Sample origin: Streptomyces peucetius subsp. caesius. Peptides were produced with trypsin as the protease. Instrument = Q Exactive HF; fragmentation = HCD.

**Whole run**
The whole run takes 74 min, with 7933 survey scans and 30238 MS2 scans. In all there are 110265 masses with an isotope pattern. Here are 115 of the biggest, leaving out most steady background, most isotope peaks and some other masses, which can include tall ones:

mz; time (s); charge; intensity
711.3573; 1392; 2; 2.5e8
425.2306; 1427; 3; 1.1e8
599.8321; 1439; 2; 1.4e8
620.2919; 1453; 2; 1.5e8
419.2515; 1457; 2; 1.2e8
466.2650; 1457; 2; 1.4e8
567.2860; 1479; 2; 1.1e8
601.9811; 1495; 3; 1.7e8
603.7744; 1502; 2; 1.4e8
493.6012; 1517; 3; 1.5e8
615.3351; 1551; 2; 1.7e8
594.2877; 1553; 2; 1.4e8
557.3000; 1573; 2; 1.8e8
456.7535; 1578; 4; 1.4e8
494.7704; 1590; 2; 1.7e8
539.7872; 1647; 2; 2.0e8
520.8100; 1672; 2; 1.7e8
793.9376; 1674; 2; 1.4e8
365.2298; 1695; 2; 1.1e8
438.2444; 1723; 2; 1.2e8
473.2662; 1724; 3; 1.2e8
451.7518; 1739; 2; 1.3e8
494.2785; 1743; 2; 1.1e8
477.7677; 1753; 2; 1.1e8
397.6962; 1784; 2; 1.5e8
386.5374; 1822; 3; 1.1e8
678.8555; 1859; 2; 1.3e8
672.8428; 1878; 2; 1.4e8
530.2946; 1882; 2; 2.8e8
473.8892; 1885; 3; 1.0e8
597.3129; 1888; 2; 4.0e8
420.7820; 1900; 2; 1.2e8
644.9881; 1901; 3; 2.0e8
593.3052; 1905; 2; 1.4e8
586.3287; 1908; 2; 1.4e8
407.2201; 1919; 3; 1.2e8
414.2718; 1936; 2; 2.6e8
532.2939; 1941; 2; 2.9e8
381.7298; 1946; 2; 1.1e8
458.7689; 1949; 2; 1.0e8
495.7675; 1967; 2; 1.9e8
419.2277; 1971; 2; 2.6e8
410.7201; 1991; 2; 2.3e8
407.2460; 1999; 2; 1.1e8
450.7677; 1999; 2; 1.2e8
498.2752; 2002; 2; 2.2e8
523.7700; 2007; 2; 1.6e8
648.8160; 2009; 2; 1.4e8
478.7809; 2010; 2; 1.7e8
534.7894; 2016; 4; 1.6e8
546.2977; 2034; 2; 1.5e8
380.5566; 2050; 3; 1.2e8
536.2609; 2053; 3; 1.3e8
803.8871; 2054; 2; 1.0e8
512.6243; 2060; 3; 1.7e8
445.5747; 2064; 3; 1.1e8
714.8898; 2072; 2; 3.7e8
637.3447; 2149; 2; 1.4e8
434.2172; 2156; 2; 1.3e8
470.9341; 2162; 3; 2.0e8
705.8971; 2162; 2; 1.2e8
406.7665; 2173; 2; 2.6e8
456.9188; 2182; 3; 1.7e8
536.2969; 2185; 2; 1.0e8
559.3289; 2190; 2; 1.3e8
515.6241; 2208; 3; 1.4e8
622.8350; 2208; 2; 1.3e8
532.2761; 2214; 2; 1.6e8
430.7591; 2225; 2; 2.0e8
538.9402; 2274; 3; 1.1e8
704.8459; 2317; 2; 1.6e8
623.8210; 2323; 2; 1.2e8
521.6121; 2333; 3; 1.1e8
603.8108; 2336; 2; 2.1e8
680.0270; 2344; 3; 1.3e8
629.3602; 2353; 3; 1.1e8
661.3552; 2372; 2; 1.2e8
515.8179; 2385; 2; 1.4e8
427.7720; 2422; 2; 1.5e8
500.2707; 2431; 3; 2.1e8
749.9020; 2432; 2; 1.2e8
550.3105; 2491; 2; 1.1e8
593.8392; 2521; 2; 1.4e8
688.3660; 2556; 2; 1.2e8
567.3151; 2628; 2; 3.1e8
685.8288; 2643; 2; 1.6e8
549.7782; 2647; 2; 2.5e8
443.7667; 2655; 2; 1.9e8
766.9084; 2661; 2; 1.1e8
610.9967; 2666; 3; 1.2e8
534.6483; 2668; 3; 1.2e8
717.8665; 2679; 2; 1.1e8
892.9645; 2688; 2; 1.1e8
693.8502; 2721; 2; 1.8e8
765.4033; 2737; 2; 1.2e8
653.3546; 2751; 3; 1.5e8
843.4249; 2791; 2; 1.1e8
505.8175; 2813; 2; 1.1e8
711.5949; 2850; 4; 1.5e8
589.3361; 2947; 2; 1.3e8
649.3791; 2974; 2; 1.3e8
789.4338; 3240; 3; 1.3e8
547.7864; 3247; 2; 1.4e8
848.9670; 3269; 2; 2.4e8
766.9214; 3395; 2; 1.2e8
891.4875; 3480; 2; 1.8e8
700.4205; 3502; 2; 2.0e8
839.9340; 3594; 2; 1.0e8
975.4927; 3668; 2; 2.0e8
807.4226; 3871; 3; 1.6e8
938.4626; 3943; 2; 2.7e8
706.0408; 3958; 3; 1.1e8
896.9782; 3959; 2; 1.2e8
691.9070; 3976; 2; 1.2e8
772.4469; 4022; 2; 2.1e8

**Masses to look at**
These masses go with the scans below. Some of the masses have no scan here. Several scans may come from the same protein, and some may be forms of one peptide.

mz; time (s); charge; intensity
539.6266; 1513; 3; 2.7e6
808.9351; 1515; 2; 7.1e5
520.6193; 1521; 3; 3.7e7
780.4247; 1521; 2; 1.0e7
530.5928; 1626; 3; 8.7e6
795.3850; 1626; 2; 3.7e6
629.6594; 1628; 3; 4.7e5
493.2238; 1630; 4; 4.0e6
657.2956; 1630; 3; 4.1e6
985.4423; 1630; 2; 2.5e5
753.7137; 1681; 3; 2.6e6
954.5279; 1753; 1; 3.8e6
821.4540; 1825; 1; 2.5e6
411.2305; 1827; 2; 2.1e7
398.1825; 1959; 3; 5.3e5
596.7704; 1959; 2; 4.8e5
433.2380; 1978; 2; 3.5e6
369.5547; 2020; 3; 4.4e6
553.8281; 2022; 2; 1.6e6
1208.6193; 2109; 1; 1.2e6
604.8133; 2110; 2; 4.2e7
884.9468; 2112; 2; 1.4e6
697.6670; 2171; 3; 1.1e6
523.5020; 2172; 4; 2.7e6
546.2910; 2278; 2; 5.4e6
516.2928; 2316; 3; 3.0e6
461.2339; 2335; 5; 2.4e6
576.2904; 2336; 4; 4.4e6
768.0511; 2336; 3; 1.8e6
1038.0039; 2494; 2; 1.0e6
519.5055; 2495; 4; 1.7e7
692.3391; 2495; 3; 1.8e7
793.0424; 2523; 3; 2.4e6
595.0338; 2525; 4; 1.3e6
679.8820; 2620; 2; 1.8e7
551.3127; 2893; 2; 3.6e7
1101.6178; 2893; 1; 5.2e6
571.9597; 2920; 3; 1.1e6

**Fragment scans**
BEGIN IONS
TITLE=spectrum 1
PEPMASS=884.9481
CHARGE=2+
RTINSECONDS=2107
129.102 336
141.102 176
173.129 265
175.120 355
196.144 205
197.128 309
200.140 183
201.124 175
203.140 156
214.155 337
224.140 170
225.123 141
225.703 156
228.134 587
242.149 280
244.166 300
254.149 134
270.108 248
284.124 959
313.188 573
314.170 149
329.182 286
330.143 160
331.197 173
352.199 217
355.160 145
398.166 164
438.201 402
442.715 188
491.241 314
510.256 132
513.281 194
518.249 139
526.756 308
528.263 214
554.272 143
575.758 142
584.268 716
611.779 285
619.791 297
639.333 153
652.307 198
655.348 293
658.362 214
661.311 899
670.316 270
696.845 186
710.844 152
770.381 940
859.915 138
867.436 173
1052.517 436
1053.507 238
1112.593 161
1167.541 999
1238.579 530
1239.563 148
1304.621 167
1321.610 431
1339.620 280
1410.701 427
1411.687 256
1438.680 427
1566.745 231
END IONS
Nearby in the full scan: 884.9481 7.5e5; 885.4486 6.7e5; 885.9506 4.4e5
Annotation: 203.140 -> y2 +IA, 331.197 -> y3 +Q, 513.281 -> b4, 655.348 -> b6 +AA, 770.381 -> b7 +D, 442.715 -> b8 2+ +N, 491.241 -> b9 2+ +P, 1052.517 -> b10 +A, 526.756 -> b10 2+, 1167.541 -> b11 +D, 584.268 -> b11 2+, 1238.579 -> b12 +A, 619.791 -> b12 2+, 1339.620 -> b13 +T, 670.316 -> b13 2+, 1438.680 -> b14 +V, 1566.745 -> b15 +Q, 313.188 -> y3-H2O, 314.170 -> y3-NH3, 1239.563 -> y13-NH3, 518.249 -> b10-NH3 2+, 575.758 -> b11-NH3 2+, 1321.610 -> b13-H2O, 661.311 -> b13-H2O 2+, 710.844 -> b14-H2O 2+, 1410.701 -> a14, 173.129 -> TV-CO internal, 200.140 -> VQ-CO internal, 201.124 -> TV internal, 214.155 -> QI-CO internal, 228.134 -> VQ internal, 242.149 -> QI internal, 284.124 -> PAD internal, 329.182 -> TVQ internal, 355.160 -> PADA internal, 398.166 -> ADNP internal
Putative peptide: VRQEAADNPADATVQIA, high, 99%

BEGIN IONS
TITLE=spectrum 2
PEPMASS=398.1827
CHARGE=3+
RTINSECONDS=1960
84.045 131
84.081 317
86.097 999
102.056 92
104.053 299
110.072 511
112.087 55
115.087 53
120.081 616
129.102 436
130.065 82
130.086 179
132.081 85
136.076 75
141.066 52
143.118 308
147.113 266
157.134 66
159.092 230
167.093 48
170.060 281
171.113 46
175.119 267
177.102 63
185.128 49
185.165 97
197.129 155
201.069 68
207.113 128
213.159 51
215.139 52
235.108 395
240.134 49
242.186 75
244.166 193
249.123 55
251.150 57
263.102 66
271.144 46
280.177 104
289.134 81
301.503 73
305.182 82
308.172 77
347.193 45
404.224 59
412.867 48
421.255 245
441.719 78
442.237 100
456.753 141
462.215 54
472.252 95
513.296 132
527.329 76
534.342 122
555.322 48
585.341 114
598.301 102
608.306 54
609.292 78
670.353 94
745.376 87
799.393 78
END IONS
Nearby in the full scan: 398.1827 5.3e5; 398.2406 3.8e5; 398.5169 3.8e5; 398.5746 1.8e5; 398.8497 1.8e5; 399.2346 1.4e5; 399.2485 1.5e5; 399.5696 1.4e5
Annotation: 147.113 -> y1 +K, 305.182 -> y3 +SA, 442.237 -> y4 +H, 555.322 -> y5 +L, 670.353 -> y6 +D, 799.393 -> y7 +E, 129.102 -> y1-H2O, 130.086 -> y1-NH3, 84.045 -> immonium E-H2O, 84.081 -> immonium K-NH3, 86.097 -> immonium L/I, 102.056 -> immonium E, 104.053 -> immonium M, 110.072 -> immonium H, 120.081 -> immonium F
Putative peptide: MDFEDLHSAK, high, 98%

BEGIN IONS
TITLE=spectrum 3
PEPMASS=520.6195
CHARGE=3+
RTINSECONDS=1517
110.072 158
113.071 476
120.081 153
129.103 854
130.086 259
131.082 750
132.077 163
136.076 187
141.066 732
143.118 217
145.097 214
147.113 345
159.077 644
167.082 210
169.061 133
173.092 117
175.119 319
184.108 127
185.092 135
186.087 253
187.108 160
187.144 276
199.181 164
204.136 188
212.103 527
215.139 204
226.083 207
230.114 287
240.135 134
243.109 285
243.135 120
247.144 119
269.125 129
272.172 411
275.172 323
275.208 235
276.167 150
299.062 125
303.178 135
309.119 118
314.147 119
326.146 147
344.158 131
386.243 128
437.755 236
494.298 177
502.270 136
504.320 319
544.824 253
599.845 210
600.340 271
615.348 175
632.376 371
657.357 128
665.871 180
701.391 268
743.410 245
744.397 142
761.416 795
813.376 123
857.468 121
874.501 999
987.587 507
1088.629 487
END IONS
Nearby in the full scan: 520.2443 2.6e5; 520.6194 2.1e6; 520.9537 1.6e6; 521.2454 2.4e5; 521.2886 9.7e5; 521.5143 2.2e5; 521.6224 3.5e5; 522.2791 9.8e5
Annotation: 147.113 -> y1 +K, 275.208 -> y2 +K, 504.320 -> y4 +TQ, 632.376 -> y5 +Q, 761.416 -> y6 +E, 874.501 -> y7 +L, 437.755 -> y7 2+, 987.587 -> y8 +L, 494.298 -> y8 2+, 1088.629 -> y9 +T, 544.824 -> y9 2+, 665.871 -> y11 2+ +NQ, 701.391 -> y12 2+ +A, 159.077 -> b2 +GT, 230.114 -> b3 +A, 344.158 -> b4 +N, 129.103 -> y1-H2O, 130.086 -> y1-NH3, 386.243 -> y3-NH3, 615.348 -> y5-NH3, 743.410 -> y6-H2O, 744.397 -> y6-NH3, 857.468 -> y7-NH3, 599.845 -> y10-H2O 2+, 600.340 -> y10-NH3 2+, 657.357 -> y11-NH3 2+, 141.066 -> b2-H2O, 212.103 -> b3-H2O, 326.146 -> b4-H2O, 131.082 -> a2, 145.097 -> TA-CO internal, 173.092 -> TA internal, 186.087 -> AN internal, 187.144 -> TL-CO internal, 215.139 -> TL internal, 243.109 -> NQ internal, 243.135 -> LE internal, 314.147 -> ANQ internal
Putative peptide: GTANQTLLEQTQKK, high, 99%

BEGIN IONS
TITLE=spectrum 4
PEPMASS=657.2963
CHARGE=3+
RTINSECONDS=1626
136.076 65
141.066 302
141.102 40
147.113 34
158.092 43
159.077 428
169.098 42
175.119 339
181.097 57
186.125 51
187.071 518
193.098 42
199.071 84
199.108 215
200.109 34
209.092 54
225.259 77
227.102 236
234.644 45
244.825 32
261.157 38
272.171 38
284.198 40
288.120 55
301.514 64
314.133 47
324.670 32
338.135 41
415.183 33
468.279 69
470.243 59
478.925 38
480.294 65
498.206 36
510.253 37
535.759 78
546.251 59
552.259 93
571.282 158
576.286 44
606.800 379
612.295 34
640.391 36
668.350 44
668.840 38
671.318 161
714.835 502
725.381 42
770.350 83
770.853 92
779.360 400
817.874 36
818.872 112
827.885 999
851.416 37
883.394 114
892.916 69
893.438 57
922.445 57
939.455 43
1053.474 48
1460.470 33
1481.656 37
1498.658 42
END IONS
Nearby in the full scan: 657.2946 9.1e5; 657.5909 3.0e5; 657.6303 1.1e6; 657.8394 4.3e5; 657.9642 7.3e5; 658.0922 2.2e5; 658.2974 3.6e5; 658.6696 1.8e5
Annotation: 175.119 -> y1 +R, 468.279 -> y3 +HR, 234.644 -> y3 2+, 470.243 -> y8 2+, 535.759 -> y9 2+ +M, 571.282 -> y10 2+ +A, 606.800 -> y11 2+ +A, 671.318 -> y12 2+ +E, 714.835 -> y13 2+ +S, 779.360 -> y14 2+ +E, 827.885 -> y15 2+ +P, 552.259 -> y15 3+, 187.071 -> b2 +GE, 158.092 -> y1-NH3, 851.416 -> y7-NH3, 922.445 -> y8-NH3, 770.350 -> y14-H2O 2+, 770.853 -> y14-NH3 2+, 818.872 -> y15-H2O 2+, 883.394 -> y16-H2O 2+, 159.077 -> a2, 288.120 -> a3, 199.108 -> EP-CO internal, 209.092 -> EP-H2O internal, 227.102 -> EP internal, 314.133 -> PES internal, 200.109 -> EP-CO internal M+1
Putative peptide: GEEPESEAAMAAAEEHRR, high, 99%

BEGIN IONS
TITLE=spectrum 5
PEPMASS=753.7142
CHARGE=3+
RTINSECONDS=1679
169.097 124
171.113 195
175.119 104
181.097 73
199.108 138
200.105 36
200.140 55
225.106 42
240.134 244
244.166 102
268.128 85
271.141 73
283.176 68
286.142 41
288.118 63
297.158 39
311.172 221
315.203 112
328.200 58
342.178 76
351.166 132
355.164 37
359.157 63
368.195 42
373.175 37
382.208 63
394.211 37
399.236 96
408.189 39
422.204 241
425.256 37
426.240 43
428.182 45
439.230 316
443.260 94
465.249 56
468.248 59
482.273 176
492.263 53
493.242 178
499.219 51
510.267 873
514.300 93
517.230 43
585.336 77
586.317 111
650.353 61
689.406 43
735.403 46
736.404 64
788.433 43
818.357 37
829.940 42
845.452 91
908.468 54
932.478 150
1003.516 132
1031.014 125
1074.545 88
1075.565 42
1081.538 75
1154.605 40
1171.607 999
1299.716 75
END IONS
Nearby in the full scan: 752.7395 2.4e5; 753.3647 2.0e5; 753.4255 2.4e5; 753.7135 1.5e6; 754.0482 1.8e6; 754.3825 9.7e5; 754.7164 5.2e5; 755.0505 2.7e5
Annotation: 175.119 -> y1 +R, 788.433 -> y7, 845.452 -> y8 +G, 932.478 -> y9 +S, 1003.516 -> y10 +A, 1074.545 -> y11 +A, 1171.607 -> y12 +P, 586.317 -> y12 2+, 1299.716 -> y13 +K, 650.353 -> y13 2+, 908.468 -> y19 2+, 1031.014 -> y22 2+ +SSA, 1081.538 -> y23 2+ +T, 199.108 -> b2 +PT, 286.142 -> b3 +S, 373.175 -> b4 +S, 818.357 -> b9, 399.236 -> y3-H2O, 181.097 -> b2-H2O, 268.128 -> b3-H2O, 355.164 -> b4-H2O, 171.113 -> a2, 240.134 -> PAA internal, 288.118 -> ATD internal, 342.178 -> GGVQ internal, 359.157 -> ATDA internal
Putative peptide: PTSSASATDAAKPAASGGVQSLER, high, 99%

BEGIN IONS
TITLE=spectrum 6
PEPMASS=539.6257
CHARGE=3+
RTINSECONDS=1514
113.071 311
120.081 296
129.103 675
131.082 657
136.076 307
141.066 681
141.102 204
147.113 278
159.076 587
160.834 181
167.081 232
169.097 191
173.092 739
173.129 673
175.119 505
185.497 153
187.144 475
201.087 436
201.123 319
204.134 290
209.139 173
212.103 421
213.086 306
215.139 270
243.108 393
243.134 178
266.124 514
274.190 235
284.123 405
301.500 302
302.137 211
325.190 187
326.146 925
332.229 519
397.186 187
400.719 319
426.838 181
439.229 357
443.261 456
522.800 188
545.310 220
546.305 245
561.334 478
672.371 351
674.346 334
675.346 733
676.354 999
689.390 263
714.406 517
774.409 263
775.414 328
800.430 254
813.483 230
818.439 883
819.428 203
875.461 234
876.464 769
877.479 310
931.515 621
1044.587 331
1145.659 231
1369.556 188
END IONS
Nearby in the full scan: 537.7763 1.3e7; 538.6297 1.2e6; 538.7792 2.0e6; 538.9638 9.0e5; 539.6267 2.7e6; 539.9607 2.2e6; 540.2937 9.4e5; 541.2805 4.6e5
Compared with scan 3, this peptide measures about 57.02 Da heavier. The peaks in common include that scan's b2 and y1. Shifted by that mass: that scan's y2 to 332.229, y4 to 561.334, y5 to 689.390, y6 to 818.439, y7 to 931.515.
Annotation: 147.113 -> y1 +K, 332.229 -> y2 +K[+57.0215], 561.334 -> y4 +TQ, 689.390 -> y5 +Q, 818.439 -> y6 +E, 931.515 -> y7 +L, 1044.587 -> y8 +L, 522.800 -> y8 2+, 1145.659 -> y9 +T, 159.076 -> b2 +GT, 129.103 -> y1-H2O, 443.261 -> y3-NH3, 672.371 -> y5-NH3, 800.430 -> y6-H2O, 400.719 -> y6-H2O 2+, 141.066 -> b2-H2O, 212.103 -> b3-H2O, 326.146 -> b4-H2O, 131.082 -> a2
Putative peptide: GTANQTLLEQTQK[+57.0215]K, medium, 70%

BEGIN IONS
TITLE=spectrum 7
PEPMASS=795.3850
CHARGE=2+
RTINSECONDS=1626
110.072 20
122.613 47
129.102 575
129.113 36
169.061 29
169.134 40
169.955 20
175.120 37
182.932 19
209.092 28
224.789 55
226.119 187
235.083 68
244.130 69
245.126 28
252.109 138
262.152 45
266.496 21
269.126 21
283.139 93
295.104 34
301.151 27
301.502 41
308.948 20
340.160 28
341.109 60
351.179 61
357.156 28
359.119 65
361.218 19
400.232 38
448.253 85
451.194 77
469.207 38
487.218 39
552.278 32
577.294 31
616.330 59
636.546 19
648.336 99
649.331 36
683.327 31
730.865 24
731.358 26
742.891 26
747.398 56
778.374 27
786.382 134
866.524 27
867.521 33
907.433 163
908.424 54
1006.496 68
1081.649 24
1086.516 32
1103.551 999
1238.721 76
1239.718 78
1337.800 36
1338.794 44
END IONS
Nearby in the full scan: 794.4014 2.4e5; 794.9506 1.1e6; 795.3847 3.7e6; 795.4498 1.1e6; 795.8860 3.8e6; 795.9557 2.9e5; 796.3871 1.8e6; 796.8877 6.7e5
Annotation: 175.120 -> y1 +R, 262.152 -> y2 +S, 361.218 -> y3 +V, 448.253 -> y4 +S, 577.294 -> y5 +E, 648.336 -> y6 +A, 747.398 -> y7 +V, 907.433 -> y8 +C[+57.0215], 1006.496 -> y9 +V, 1103.551 -> y10 +P, 552.278 -> y10 2+, 616.330 -> y11 2+ +K, 730.865 -> y14 2+ +GGD, 359.119 -> b4, 487.218 -> b5 +K, 683.327 -> b7 +PV, 245.126 -> y2-NH3, 1086.516 -> y10-NH3, 169.061 -> b2-H2O, 341.109 -> b4-H2O, 469.207 -> b5-H2O, 786.382 -> precursor-H2O 2+, 244.130 -> DK internal, 301.151 -> GDK internal, 129.113 -> immonium R
Putative peptide: EGGDKPVC[+57.0215]VAESVSR, high, 99%

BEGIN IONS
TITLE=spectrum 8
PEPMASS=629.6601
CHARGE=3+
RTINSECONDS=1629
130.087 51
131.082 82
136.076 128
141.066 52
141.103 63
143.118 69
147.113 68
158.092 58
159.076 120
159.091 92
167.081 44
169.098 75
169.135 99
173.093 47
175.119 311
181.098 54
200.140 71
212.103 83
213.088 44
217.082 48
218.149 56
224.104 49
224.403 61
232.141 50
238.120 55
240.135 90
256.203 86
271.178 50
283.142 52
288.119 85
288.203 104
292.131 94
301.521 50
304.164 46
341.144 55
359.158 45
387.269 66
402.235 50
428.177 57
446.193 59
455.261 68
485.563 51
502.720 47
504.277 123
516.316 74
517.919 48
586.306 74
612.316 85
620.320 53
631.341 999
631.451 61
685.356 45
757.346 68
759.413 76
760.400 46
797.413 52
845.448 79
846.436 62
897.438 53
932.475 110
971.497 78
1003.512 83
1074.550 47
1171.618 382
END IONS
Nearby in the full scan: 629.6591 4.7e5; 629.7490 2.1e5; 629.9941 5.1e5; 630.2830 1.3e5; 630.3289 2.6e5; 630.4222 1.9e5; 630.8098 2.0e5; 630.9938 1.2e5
Relative to scan 5, the neutral mass is about 372.16 Da lighter. Recurring here: scan 5's y1, y8, y9, y10, y11, y12 and y12 2+. Moved by the same mass: scan 5's b9 to 446.193 (b5 here).
Annotation: 175.119 -> y1 +R, 304.164 -> y2 +E, 504.277 -> y4 +SL, 845.448 -> y8, 932.475 -> y9 +S, 1003.512 -> y10 +A, 1074.550 -> y11 +A, 1171.618 -> y12 +P, 586.306 -> y12 2+, 159.076 -> b2 +AS, 446.193 -> b5 +ATD, 158.092 -> y1-NH3, 141.066 -> b2-H2O, 212.103 -> b3-H2O, 428.177 -> b5-H2O, 131.082 -> a2, 240.135 -> PAA internal, 271.178 -> AAK internal, 288.119 -> ATD internal, 359.158 -> ATDA internal
Putative peptide: ASATDAAKPAASGGVQSLER, high, 99%

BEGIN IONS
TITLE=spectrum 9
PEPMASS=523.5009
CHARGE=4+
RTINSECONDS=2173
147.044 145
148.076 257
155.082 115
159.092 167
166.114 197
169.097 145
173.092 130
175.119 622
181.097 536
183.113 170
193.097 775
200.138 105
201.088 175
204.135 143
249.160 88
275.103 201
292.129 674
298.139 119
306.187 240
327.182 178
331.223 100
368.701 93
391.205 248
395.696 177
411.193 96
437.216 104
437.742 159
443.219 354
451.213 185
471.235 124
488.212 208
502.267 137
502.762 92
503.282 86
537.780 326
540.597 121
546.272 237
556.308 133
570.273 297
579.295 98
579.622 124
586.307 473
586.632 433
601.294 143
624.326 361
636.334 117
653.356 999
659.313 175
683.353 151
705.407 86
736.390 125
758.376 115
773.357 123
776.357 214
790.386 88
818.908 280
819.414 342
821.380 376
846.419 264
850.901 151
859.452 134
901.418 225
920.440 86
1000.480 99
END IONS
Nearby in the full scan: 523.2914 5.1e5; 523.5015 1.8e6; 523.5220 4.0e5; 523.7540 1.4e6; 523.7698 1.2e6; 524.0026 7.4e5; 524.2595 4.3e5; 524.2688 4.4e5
Annotation: 175.119 -> y1 +R, 443.219 -> y3 +HM, 556.308 -> y4 +L, 653.356 -> y5 +P, 327.182 -> y5 2+, 850.901 -> y14 2+, 292.129 -> b2 +YQ, 636.334 -> y5-NH3, 736.390 -> y6-CH4SO, 818.908 -> y14-CH4SO 2+, 275.103 -> b2-NH3, 659.313 -> PERFE internal, 819.414 -> y14-CH4SO 2+ M+1
Putative peptide: YQVPERFEGGQM[+15.9949]PLHMR, fairly high, 90%

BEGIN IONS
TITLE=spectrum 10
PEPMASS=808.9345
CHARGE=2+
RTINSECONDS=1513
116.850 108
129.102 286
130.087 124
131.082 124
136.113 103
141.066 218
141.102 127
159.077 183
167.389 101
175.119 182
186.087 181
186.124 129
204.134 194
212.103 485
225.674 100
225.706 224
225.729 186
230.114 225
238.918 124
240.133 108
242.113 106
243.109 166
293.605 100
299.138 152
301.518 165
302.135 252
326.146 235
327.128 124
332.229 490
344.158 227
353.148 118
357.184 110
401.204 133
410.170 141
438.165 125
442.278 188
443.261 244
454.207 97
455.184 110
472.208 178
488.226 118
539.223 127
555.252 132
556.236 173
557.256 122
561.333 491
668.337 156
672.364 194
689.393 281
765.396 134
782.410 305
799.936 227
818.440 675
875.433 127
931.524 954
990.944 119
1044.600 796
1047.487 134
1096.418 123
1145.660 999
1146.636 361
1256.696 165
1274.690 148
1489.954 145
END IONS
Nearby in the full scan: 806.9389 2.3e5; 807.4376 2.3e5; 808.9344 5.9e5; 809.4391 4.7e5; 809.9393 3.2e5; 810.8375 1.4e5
Annotation: 332.229 -> y2 +K[+57.0215]K, 561.333 -> y4 +TQ, 689.393 -> y5 +Q, 818.440 -> y6 +E, 931.524 -> y7 +L, 1044.600 -> y8 +L, 1145.660 -> y9 +T, 159.077 -> b2 +GT, 230.114 -> b3 +A, 344.158 -> b4 +N, 472.208 -> b5 +Q, 129.102 -> y1-H2O, 130.087 -> y1-NH3, 442.278 -> y3-H2O, 443.261 -> y3-NH3, 672.364 -> y5-NH3, 1256.696 -> y10-NH3, 141.066 -> b2-H2O, 212.103 -> b3-H2O, 326.146 -> b4-H2O, 327.128 -> b4-NH3, 454.207 -> b5-H2O, 455.184 -> b5-NH3, 555.252 -> b6-H2O, 556.236 -> b6-NH3, 668.337 -> b7-H2O, 782.410 -> b8-NH3, 131.082 -> a2, 799.936 -> precursor-H2O 2+, 186.087 -> AN internal, 243.109 -> NQ internal
Putative peptide: GTANQTLLEQTQK[+57.0215]K, low, 45%; alternatively GTANQTLLEQTQKK[+57.0215], very low, 30%
Localization is not certain.

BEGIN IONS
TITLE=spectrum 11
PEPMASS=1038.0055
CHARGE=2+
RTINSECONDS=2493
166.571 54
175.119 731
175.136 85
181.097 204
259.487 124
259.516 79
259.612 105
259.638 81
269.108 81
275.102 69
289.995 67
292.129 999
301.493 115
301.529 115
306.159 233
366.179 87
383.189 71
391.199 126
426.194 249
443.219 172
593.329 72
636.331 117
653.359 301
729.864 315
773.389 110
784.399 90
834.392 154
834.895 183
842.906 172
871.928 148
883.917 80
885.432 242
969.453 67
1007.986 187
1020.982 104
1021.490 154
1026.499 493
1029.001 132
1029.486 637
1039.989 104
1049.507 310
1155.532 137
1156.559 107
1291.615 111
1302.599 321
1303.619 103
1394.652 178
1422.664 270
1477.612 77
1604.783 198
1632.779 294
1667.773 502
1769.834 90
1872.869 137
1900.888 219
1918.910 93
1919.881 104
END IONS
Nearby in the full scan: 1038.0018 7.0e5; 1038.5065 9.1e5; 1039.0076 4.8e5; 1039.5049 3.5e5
Compared with scan 9, the neutral mass is about 15.98 Da lighter. Shared peaks include scan 9's b2, y1, y3 and y5. Moved by the same mass, divided by the ion's charge: scan 9's y14 2+ to 842.906.
Annotation: 175.119 -> y1 +R, 306.159 -> y2 +M, 443.219 -> y3 +H, 653.359 -> y5 +PL, 784.399 -> y6 +M, 1026.499 -> y9 +GGQ, 1155.532 -> y10 +E, 1302.599 -> y11 +F, 729.864 -> y12 2+ +R, 842.906 -> y14 2+ +PE, 292.129 -> b2 +YQ, 391.199 -> b3 +V, 773.389 -> b6 +PER, 1049.507 -> b8 +FE, 1291.615 -> b11 +GGQ, 1422.664 -> b12 +M, 1632.779 -> b14 +PL, 1769.834 -> b15 +H, 885.432 -> b15 2+, 1900.888 -> b16 +M, 426.194 -> y3-NH3, 636.331 -> y5-NH3, 1667.773 -> y14-NH3, 834.392 -> y14-NH3 2+, 883.917 -> y15-NH3 2+, 275.102 -> b2-NH3, 1394.652 -> a12, 1604.783 -> a14, 1029.001 -> precursor-H2O 2+, 1029.486 -> precursor-NH3 2+, 269.108 -> HM internal, 834.895 -> y14-NH3 2+ M+1
Putative peptide: YQVPERFEGGQMPLHMR, high, 99%

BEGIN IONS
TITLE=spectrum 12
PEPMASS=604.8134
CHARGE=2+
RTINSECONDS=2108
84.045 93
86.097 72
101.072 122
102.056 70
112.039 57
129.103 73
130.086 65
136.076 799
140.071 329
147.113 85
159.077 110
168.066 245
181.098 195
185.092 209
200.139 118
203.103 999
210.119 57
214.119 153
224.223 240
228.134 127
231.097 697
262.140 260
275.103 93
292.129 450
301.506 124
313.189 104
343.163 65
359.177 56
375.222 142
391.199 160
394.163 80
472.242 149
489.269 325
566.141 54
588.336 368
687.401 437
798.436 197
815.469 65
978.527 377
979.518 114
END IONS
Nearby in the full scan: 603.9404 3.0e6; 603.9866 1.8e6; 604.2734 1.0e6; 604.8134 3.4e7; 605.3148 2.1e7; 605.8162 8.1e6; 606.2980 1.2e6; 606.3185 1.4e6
Annotation: 147.113 -> y1 +K, 262.140 -> y2 +D, 375.222 -> y3 +L, 489.269 -> y4 +N, 588.336 -> y5 +V, 687.401 -> y6 +V, 815.469 -> y7 +Q, 978.527 -> y8 +Y, 231.097 -> b2 +TE, 394.163 -> b3 +Y, 129.103 -> y1-H2O, 130.086 -> y1-NH3, 472.242 -> y4-NH3, 798.436 -> y7-NH3, 203.103 -> a2, 200.139 -> QV-CO internal, 214.119 -> VN internal, 228.134 -> QV internal, 292.129 -> YQ internal, 313.189 -> VVN internal, 343.163 -> NLD internal, 391.199 -> YQV internal, 84.045 -> immonium E-H2O, 86.097 -> immonium L/I, 101.072 -> immonium Q, 102.056 -> immonium E, 136.076 -> immonium Y
Putative peptide: TEYQVVNLDK, high, 99%

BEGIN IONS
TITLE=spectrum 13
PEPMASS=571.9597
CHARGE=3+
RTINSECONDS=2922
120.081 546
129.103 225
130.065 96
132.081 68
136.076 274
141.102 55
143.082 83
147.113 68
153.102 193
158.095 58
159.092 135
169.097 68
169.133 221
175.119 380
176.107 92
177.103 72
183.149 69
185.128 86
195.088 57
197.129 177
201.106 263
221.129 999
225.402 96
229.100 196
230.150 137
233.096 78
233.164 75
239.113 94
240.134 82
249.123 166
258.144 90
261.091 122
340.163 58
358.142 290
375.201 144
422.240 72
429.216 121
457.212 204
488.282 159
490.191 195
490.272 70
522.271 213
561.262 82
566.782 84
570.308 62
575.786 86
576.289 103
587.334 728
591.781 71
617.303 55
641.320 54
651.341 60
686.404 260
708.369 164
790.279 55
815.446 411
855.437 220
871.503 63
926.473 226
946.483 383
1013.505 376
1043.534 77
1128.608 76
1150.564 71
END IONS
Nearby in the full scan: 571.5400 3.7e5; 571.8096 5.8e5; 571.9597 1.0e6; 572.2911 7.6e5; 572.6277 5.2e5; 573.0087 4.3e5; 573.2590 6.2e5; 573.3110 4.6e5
Annotation: 175.119 -> y1 +R, 375.201 -> y3 +AE, 488.282 -> y4 +L, 651.341 -> y5 +Y, 708.369 -> y6 +G, 855.437 -> y7 +F, 926.473 -> y8 +A, 1013.505 -> y9 +S, 1150.564 -> y10 +H, 575.786 -> y10 2+, 249.123 -> b2 +TF, 158.095 -> y1-NH3, 566.782 -> y10-H2O 2+, 617.303 -> y11-H2O 2+, 221.129 -> a2, 340.163 -> TTH internal, 120.081 -> immonium F, 136.076 -> immonium Y, 576.289 -> y10 2+ M+1
Putative peptide: TFITTHSAFGYLAER, high, 99%

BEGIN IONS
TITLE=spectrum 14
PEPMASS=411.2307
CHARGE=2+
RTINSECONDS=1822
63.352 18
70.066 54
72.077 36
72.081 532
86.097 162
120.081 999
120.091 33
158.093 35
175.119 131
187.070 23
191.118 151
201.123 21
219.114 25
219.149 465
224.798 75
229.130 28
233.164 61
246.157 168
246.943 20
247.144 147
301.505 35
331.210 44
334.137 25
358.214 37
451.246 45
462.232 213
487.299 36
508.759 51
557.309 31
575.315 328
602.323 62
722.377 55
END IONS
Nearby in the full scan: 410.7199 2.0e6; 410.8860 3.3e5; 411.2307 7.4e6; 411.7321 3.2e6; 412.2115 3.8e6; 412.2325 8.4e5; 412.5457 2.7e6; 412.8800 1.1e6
Annotation: 175.119 -> y1 +R, 246.157 -> y2 +A, 462.232 -> y4 +SE, 575.315 -> y5 +L, 722.377 -> y6 +F, 247.144 -> b2 +VF, 158.093 -> y1-NH3, 557.309 -> y5-H2O, 219.149 -> a2, 201.123 -> LS internal, 72.081 -> immonium V, 86.097 -> immonium L/I, 120.081 -> immonium F
Putative peptide: VFLSEAR, high, 99%

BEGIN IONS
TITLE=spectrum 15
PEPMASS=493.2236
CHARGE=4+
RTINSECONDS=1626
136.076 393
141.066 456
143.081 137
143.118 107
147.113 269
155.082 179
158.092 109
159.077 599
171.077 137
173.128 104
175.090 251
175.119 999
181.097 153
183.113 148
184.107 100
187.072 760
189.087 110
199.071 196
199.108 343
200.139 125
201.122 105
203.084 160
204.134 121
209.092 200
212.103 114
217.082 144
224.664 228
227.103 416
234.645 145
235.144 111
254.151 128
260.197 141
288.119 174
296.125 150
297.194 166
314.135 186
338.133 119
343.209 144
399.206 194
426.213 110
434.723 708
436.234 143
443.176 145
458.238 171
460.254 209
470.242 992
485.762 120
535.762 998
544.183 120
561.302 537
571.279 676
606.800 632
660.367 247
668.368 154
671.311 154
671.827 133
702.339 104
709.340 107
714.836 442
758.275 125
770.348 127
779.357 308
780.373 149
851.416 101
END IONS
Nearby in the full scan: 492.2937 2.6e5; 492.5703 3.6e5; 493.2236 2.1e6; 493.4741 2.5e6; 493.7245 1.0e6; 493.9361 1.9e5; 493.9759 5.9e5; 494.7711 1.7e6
The same neutral mass as scan 4, in a different charge state and at about the same time. The peaks in common include scan 4's y3 2+, y8 2+, y9 2+, y10 2+, y11 2+, y12 2+, y13 2+ and y14 2+.
Annotation: 175.119 -> y1 +R, 234.645 -> y3 2+ +HR, 399.206 -> y6 2+ +AEE, 434.723 -> y7 2+ +A, 470.242 -> y8 2+ +A, 535.762 -> y9 2+ +M, 571.279 -> y10 2+ +A, 606.800 -> y11 2+ +A, 671.311 -> y12 2+ +E, 714.836 -> y13 2+ +S, 779.357 -> y14 2+ +E, 187.072 -> b2 +GE, 758.275 -> b7, 158.092 -> y1-NH3, 709.340 -> y5-NH3, 780.373 -> y6-NH3, 851.416 -> y7-NH3, 426.213 -> y7-NH3 2+, 770.348 -> y14-H2O 2+, 159.077 -> a2, 288.119 -> a3, 143.081 -> AA internal, 175.090 -> AM-CO internal, 189.087 -> ES-CO internal, 199.071 -> ES-H2O internal, 199.108 -> EP-CO internal, 203.084 -> AM internal, 209.092 -> EP-H2O internal, 217.082 -> ES internal, 227.103 -> EP internal, 296.125 -> PES-H2O internal, 314.135 -> PES internal, 443.176 -> EPES internal
Putative peptide: GEEPESEAAMAAAEEHRR, high, 99%

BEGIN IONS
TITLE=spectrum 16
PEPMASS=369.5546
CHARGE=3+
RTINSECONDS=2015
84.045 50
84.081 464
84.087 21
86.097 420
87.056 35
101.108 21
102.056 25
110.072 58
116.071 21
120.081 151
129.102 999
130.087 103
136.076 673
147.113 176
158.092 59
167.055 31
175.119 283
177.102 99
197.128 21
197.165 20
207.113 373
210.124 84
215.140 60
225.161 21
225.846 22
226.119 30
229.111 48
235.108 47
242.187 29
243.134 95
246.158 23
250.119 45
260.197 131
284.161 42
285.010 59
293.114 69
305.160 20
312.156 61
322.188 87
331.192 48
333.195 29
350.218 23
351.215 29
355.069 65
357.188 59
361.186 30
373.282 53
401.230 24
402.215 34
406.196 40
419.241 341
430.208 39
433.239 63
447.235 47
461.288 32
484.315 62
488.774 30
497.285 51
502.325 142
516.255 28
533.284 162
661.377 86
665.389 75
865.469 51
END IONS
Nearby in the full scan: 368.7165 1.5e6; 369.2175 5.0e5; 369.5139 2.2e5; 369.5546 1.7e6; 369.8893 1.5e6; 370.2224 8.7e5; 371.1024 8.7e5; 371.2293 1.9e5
Annotation: 175.119 -> y1 +R, 322.188 -> y2 +F, 419.241 -> y3 +P, 210.124 -> y3 2+, 533.284 -> y4 +N, 661.377 -> y5 +K, 331.192 -> y5 2+, 865.469 -> y7 +GF, 433.239 -> y7 2+, 497.285 -> y8 2+ +K, 242.187 -> b2 +LK, 158.092 -> y1-NH3, 305.160 -> y2-NH3, 401.230 -> y3-H2O, 402.215 -> y3-NH3, 516.255 -> y4-NH3, 488.774 -> y8-NH3 2+, 225.161 -> b2-NH3, 333.195 -> KGF internal, 447.235 -> GFKN internal, 461.288 -> KGFK internal, 84.081 -> immonium K-NH3, 86.097 -> immonium L/I, 87.056 -> immonium N, 101.108 -> immonium K, 120.081 -> immonium F
Putative peptide: LKGFKNPFR, high, 99%

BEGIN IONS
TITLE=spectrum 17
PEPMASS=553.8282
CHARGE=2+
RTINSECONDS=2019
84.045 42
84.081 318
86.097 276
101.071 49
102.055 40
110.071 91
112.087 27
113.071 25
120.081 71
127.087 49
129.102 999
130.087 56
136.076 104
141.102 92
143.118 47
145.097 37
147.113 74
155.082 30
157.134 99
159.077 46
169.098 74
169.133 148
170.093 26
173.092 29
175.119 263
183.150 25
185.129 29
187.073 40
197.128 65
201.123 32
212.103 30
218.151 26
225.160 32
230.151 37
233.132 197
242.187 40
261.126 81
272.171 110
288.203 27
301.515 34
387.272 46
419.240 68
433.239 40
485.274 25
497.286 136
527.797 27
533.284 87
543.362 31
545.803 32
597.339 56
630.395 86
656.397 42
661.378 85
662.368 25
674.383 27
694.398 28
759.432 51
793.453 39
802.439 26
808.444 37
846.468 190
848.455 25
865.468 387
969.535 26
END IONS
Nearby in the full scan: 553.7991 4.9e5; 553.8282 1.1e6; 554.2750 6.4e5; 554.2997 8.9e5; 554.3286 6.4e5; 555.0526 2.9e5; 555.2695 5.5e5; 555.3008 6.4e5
Same neutral mass as scan 16, at another charge and at about the same time. Recurring here: that scan's b2, y1, y3, y4, y5, y7, y7 2+ and y8 2+.
Annotation: 175.119 -> y1 +R, 419.240 -> y3 +PF, 533.284 -> y4 +N, 661.378 -> y5 +K, 808.444 -> y6 +F, 865.468 -> y7 +G, 433.239 -> y7 2+, 497.286 -> y8 2+ +K, 242.187 -> b2 +LK, 225.160 -> b2-NH3, 84.081 -> immonium K-NH3, 86.097 -> immonium L/I, 112.087 -> immonium R-NH3, 120.081 -> immonium F
Putative peptide: LKGFKNPFR, high, 99%
Apparently also in the isolation window: M[+15.9949]LSESGVVLR/2 at m/z 553.80, with 261.126 -> b2, 288.203 -> y2, 387.272 -> y3, 543.362 -> y5, 630.395 -> y6, 759.432 -> y7, 846.468 -> y8

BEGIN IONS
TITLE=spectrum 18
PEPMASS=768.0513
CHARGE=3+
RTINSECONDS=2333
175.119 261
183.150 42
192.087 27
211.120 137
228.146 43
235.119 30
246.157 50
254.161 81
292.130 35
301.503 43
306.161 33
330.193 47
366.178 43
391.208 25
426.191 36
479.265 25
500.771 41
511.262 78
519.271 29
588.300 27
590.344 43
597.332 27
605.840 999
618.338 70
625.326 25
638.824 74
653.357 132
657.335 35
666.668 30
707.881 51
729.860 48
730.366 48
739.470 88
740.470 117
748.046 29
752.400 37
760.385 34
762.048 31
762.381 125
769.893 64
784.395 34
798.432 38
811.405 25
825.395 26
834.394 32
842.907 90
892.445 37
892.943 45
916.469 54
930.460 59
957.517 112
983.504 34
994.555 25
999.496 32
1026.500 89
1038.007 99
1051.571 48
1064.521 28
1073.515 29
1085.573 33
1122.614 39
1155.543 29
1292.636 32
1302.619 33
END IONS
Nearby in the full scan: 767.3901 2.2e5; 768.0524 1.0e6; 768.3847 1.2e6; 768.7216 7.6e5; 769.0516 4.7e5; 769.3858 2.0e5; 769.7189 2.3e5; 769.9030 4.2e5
Compared with scan 11, the neutral mass is about 227.14 Da heavier. The peaks in common include scan 11's y2, y5, y6, y9, y10, y11, y12 2+ and y14 2+. Moved by the same mass: scan 11's b2 to 519.271 (b4 here), b3 to 618.338 (b5 here).
Annotation: 175.119 -> y1 +R, 306.161 -> y2 +M, 653.357 -> y5 +PLH, 784.395 -> y6 +M, 1026.500 -> y9 +GGQ, 1155.543 -> y10 +E, 1302.619 -> y11 +F, 729.860 -> y12 2+ +R, 842.907 -> y14 2+ +PE, 892.445 -> y15 2+ +V, 1038.007 -> y17 2+ +YQ, 228.146 -> b2 +AR, 391.208 -> b3 +Y, 519.271 -> b4 +Q, 618.338 -> b5 +V, 500.771 -> b8 2+ +PER, 638.824 -> b10 2+ +FE, 825.395 -> b14 2+, 930.460 -> b16 2+ +PL, 1064.521 -> b18 2+ +HM, 426.191 -> y3-NH3, 834.394 -> y14-NH3 2+, 211.120 -> b2-NH3, 983.504 -> b8-NH3, 590.344 -> a5, 762.048 -> precursor-H2O 3+, 762.381 -> precursor-NH3 3+, 730.366 -> y12 2+ M+1, 892.943 -> y15 2+ M+1
Putative peptide: ARYQVPERFEGGQMPLHMR, high, 99%

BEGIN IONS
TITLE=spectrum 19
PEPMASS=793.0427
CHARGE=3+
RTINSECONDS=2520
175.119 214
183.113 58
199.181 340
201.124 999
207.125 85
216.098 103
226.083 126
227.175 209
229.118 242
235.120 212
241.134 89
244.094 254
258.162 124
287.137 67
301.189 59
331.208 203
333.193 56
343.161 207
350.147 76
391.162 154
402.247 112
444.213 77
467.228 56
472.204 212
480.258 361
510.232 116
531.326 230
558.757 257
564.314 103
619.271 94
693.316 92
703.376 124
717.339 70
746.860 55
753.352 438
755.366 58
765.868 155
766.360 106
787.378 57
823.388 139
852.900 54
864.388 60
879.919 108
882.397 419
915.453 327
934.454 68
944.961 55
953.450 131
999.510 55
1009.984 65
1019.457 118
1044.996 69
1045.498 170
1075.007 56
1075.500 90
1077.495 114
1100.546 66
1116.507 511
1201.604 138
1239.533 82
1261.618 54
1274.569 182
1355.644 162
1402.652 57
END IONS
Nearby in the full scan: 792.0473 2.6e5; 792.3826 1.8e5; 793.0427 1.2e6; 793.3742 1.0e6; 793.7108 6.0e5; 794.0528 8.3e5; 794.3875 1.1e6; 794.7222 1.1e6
Annotation: 175.119 -> y1 +R, 333.193 -> y3 +TG, 480.258 -> y4 +F, 753.352 -> y7 +GTD, 882.397 -> y8 +E, 1019.457 -> y9 +H, 510.232 -> y9 2+, 1116.507 -> y10 +P, 558.757 -> y10 2+, 1274.569 -> y12 +GT, 1402.652 -> y13 +Q, 765.868 -> y14 2+ +K, 823.388 -> y15 2+ +D, 879.919 -> y16 2+ +L, 953.450 -> y17 2+ +F, 1075.007 -> y19 2+ +NE, 229.118 -> b2 +DI, 343.161 -> b3 +N, 472.204 -> b4 +E, 619.271 -> b5 +F, 1261.618 -> b11, 864.388 -> y8-H2O, 693.316 -> y13-NH3 2+, 944.961 -> y17-NH3 2+, 201.124 -> a2, 444.213 -> a4, 787.378 -> precursor-NH3 3+, 207.125 -> PH-CO internal, 216.098 -> NE-CO internal, 226.083 -> NE-H2O internal, 235.120 -> PH internal, 244.094 -> NE internal, 287.137 -> QGT internal, 391.162 -> NEF internal, 1075.500 -> y19 2+ M+1
Putative peptide: DINEFLDKQGTPHEGTDFTGR, high, 99%

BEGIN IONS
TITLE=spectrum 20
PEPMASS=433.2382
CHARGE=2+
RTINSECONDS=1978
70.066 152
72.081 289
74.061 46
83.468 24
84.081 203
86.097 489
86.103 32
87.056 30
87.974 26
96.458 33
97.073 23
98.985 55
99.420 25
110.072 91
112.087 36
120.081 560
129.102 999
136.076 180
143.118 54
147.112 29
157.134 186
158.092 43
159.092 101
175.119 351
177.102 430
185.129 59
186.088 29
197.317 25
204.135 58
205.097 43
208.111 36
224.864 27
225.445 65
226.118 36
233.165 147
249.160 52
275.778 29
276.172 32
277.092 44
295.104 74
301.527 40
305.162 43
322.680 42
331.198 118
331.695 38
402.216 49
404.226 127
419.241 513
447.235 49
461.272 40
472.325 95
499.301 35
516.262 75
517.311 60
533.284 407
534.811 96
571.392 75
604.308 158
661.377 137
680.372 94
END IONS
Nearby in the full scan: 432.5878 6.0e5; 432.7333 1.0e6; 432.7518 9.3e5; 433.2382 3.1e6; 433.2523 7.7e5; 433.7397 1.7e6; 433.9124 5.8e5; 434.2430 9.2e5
Relative to scan 17, this peptide measures about 241.18 Da lighter. The peaks in common include scan 17's y1, y3, y4 and y5.
Annotation: 175.119 -> y1 +R, 419.241 -> y3 +PF, 533.284 -> y4 +N, 661.377 -> y5 +K, 205.097 -> b2 +GF, 447.235 -> b4 +KN, 158.092 -> y1-NH3, 305.162 -> y2-NH3, 402.216 -> y3-NH3, 516.262 -> y4-NH3, 322.680 -> y5-NH3 2+, 177.102 -> a2, 70.066 -> immonium P, 84.081 -> immonium K-NH3, 87.056 -> immonium N, 112.087 -> immonium R-NH3, 120.081 -> immonium F
Putative peptide: GFKNPFR, fairly high, 95%

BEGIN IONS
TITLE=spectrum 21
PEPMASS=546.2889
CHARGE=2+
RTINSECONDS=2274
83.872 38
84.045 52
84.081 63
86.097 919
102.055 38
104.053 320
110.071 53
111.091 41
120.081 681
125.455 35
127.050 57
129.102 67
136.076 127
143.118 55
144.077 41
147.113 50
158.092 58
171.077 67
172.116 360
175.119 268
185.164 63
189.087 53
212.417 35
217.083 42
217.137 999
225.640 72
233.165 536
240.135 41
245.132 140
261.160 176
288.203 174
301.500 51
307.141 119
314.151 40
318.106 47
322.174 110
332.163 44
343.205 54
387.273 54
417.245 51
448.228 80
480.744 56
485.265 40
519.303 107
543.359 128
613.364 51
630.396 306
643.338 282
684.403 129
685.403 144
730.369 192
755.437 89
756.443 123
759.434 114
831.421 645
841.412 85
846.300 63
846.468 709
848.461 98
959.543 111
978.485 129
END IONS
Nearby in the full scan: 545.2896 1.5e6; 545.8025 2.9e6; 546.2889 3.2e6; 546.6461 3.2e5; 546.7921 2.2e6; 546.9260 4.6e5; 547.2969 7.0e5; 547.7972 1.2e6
Annotation: 175.119 -> y1 +R, 288.203 -> y2 +L, 417.245 -> y3 +E, 643.338 -> y5 +PE, 322.174 -> y5 2+, 730.369 -> y6 +S, 831.421 -> y7 +T, 978.485 -> y8 +F, 261.160 -> b2 +IF, 158.092 -> y1-NH3, 480.744 -> y8-H2O 2+, 233.165 -> a2, 171.077 -> TS-H2O internal, 189.087 -> TS internal, 84.045 -> immonium E-H2O, 86.097 -> immonium L/I, 102.055 -> immonium E, 120.081 -> immonium F
Putative peptide: IFTSPEELR, fairly high, 90%
Apparently also in the isolation window: MLSESGVVLR/2 at m/z 545.80, with 245.132 -> b2, 332.163 -> b3, 387.273 -> y3, 543.359 -> y5, 630.396 -> y6, 759.434 -> y7, 846.468 -> y8

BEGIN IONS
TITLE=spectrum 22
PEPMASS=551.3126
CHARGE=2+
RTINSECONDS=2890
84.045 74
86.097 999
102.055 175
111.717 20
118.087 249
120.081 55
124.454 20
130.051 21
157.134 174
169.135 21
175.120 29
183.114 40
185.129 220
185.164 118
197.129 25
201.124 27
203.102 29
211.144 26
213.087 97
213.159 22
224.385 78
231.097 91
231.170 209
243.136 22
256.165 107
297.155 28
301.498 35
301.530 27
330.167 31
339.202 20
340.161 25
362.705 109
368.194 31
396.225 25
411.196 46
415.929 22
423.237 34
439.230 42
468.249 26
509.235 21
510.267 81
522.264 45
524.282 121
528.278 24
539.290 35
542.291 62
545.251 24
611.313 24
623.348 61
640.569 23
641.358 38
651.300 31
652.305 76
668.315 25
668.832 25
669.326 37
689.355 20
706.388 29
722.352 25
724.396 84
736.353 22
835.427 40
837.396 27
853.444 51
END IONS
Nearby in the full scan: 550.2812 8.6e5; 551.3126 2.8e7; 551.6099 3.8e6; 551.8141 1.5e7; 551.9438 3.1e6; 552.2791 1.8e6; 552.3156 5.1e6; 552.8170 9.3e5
Annotation: 118.087 -> y1 +V, 231.170 -> y2 +L, 185.129 -> b2 +IA, 256.165 -> b3 +A, 542.291 -> b7, 641.358 -> b8 +V, 213.159 -> y2-H2O, 423.237 -> b6-H2O, 524.282 -> b7-H2O, 623.348 -> b8-H2O, 724.396 -> b9-H2O, 853.444 -> b10-H2O, 157.134 -> a2, 183.114 -> TV-H2O internal, 201.124 -> TV internal, 203.102 -> TE-CO internal, 213.087 -> TE-H2O internal, 231.097 -> TE internal, 243.136 -> EL internal, 330.167 -> VTE internal, 84.045 -> immonium E-H2O, 86.097 -> immonium L/I, 102.055 -> immonium E
Putative peptide: IAAAGGTVTELV, high, 99%

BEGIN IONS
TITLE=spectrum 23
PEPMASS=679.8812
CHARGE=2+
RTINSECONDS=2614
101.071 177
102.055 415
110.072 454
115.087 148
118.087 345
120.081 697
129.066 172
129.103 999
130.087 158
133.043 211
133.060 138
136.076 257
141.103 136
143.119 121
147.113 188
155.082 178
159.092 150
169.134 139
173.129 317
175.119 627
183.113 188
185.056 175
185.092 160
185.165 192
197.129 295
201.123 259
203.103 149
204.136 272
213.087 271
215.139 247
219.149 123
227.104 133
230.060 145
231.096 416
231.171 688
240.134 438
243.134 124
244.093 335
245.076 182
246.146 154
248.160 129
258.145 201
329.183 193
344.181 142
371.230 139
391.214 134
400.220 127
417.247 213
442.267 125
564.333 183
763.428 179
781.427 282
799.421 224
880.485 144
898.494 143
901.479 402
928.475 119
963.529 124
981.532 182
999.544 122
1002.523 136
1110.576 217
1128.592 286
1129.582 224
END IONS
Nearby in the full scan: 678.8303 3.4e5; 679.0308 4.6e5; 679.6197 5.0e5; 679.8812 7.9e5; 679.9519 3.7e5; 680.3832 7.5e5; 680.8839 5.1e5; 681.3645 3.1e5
Compared with scan 22, the neutral mass is about 257.14 Da heavier. Recurring here: that scan's y1 and y2. Moved by the same mass: that scan's b2 to 442.267 (b4 here), b7 to 799.421 (b9 here), b8 to 898.494 (b10 here).
Annotation: 118.087 -> y1 +V, 231.171 -> y2 +L, 258.145 -> b2 +EK, 371.230 -> b3 +I, 442.267 -> b4 +A, 799.421 -> b9, 400.220 -> b9 2+, 898.494 -> b10 +V, 999.544 -> b11 +T, 1128.592 -> b12 +E, 240.134 -> b2-H2O, 781.427 -> b9-H2O, 391.214 -> b9-H2O 2+, 880.485 -> b10-H2O, 981.532 -> b11-H2O, 1110.576 -> b12-H2O, 102.055 -> a1, 344.181 -> TEL internal
Putative peptide: EKIAAAGGTVTELV, high, 99%

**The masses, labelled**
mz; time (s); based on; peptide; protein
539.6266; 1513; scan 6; GTANQTLLEQTQK[+57.0215]K (uncertain); -
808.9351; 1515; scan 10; GTANQTLLEQTQK[+57.0215]K (only a guess); -
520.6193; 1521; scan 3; GTANQTLLEQTQKK; -
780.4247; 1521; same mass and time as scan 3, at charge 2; GTANQTLLEQTQKK; -
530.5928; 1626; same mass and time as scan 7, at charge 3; EGGDKPVC[+57.0215]VAESVSR; MaoC family dehydratase (A0ABY6I2R5)
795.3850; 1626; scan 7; EGGDKPVC[+57.0215]VAESVSR; MaoC family dehydratase (A0ABY6I2R5)
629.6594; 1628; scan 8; ASATDAAKPAASGGVQSLER; IclR family transcriptional regulator (A0ABY6IHK0)
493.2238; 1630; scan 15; GEEPESEAAMAAAEEHRR; -
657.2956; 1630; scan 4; GEEPESEAAMAAAEEHRR; -
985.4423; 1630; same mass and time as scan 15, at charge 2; GEEPESEAAMAAAEEHRR; -
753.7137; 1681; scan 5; PTSSASATDAAKPAASGGVQSLER; IclR family transcriptional regulator (A0ABY6IHK0)
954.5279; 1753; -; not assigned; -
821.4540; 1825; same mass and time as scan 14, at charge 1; VFLSEAR; -
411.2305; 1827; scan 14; VFLSEAR; -
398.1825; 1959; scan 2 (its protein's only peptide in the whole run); MDFEDLHSAK; AG2 protein (A0ABY6IFQ6) (rests on one peptide)
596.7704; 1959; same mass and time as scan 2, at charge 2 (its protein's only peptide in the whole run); MDFEDLHSAK; AG2 protein (A0ABY6IFQ6) (rests on one peptide)
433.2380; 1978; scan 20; GFKNPFR; rplO
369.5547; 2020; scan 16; LKGFKNPFR; rplO
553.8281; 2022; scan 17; LKGFKNPFR; rplO
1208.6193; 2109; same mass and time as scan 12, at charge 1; TEYQVVNLDK; rplO
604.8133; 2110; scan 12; TEYQVVNLDK; rplO
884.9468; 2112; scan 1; VRQEAADNPADATVQIA; -
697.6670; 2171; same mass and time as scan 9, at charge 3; YQVPERFEGGQM[+15.9949]PLHMR; rplO
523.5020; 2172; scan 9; YQVPERFEGGQM[+15.9949]PLHMR; rplO
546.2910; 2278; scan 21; IFTSPEELR; MaoC family dehydratase (A0ABY6I2R5)
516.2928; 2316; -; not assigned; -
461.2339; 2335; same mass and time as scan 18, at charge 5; ARYQVPERFEGGQMPLHMR; rplO
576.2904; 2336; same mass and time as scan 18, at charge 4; ARYQVPERFEGGQMPLHMR; rplO
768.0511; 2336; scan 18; ARYQVPERFEGGQMPLHMR; rplO
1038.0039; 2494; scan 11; YQVPERFEGGQMPLHMR; rplO
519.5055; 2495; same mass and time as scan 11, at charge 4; YQVPERFEGGQMPLHMR; rplO
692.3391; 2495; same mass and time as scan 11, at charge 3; YQVPERFEGGQMPLHMR; rplO
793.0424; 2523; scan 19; DINEFLDKQGTPHEGTDFTGR; -
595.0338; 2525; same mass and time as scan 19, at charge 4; DINEFLDKQGTPHEGTDFTGR; -
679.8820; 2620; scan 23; EKIAAAGGTVTELV; rplO
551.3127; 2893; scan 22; IAAAGGTVTELV; rplO
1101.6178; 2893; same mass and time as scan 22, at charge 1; IAAAGGTVTELV; rplO
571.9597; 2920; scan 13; TFITTHSAFGYLAER; Metal ABC transporter substrate-binding protein (A0ABY6I4X5)

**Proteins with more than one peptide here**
- Scans 5 and 8: 2 peptides of IclR family transcriptional regulator (OGH68_30625, A0ABY6IHK0). These scans cover residues 2-25 of its 266 residues.
- Scans 7 and 21: 2 peptides of MaoC family dehydratase (OGH68_07205, A0ABY6I2R5). These scans cover residues 6-14 and 136-150 of its 153 residues.
- Scans 9, 11, 12, 16, 17, 18, 20, 22 and 23: 7 peptides of Large ribosomal subunit protein uL15 (rplO, A0ABY6IAZ9). These scans cover residues 45-63, 67-85 and 138-151 of its 151 residues.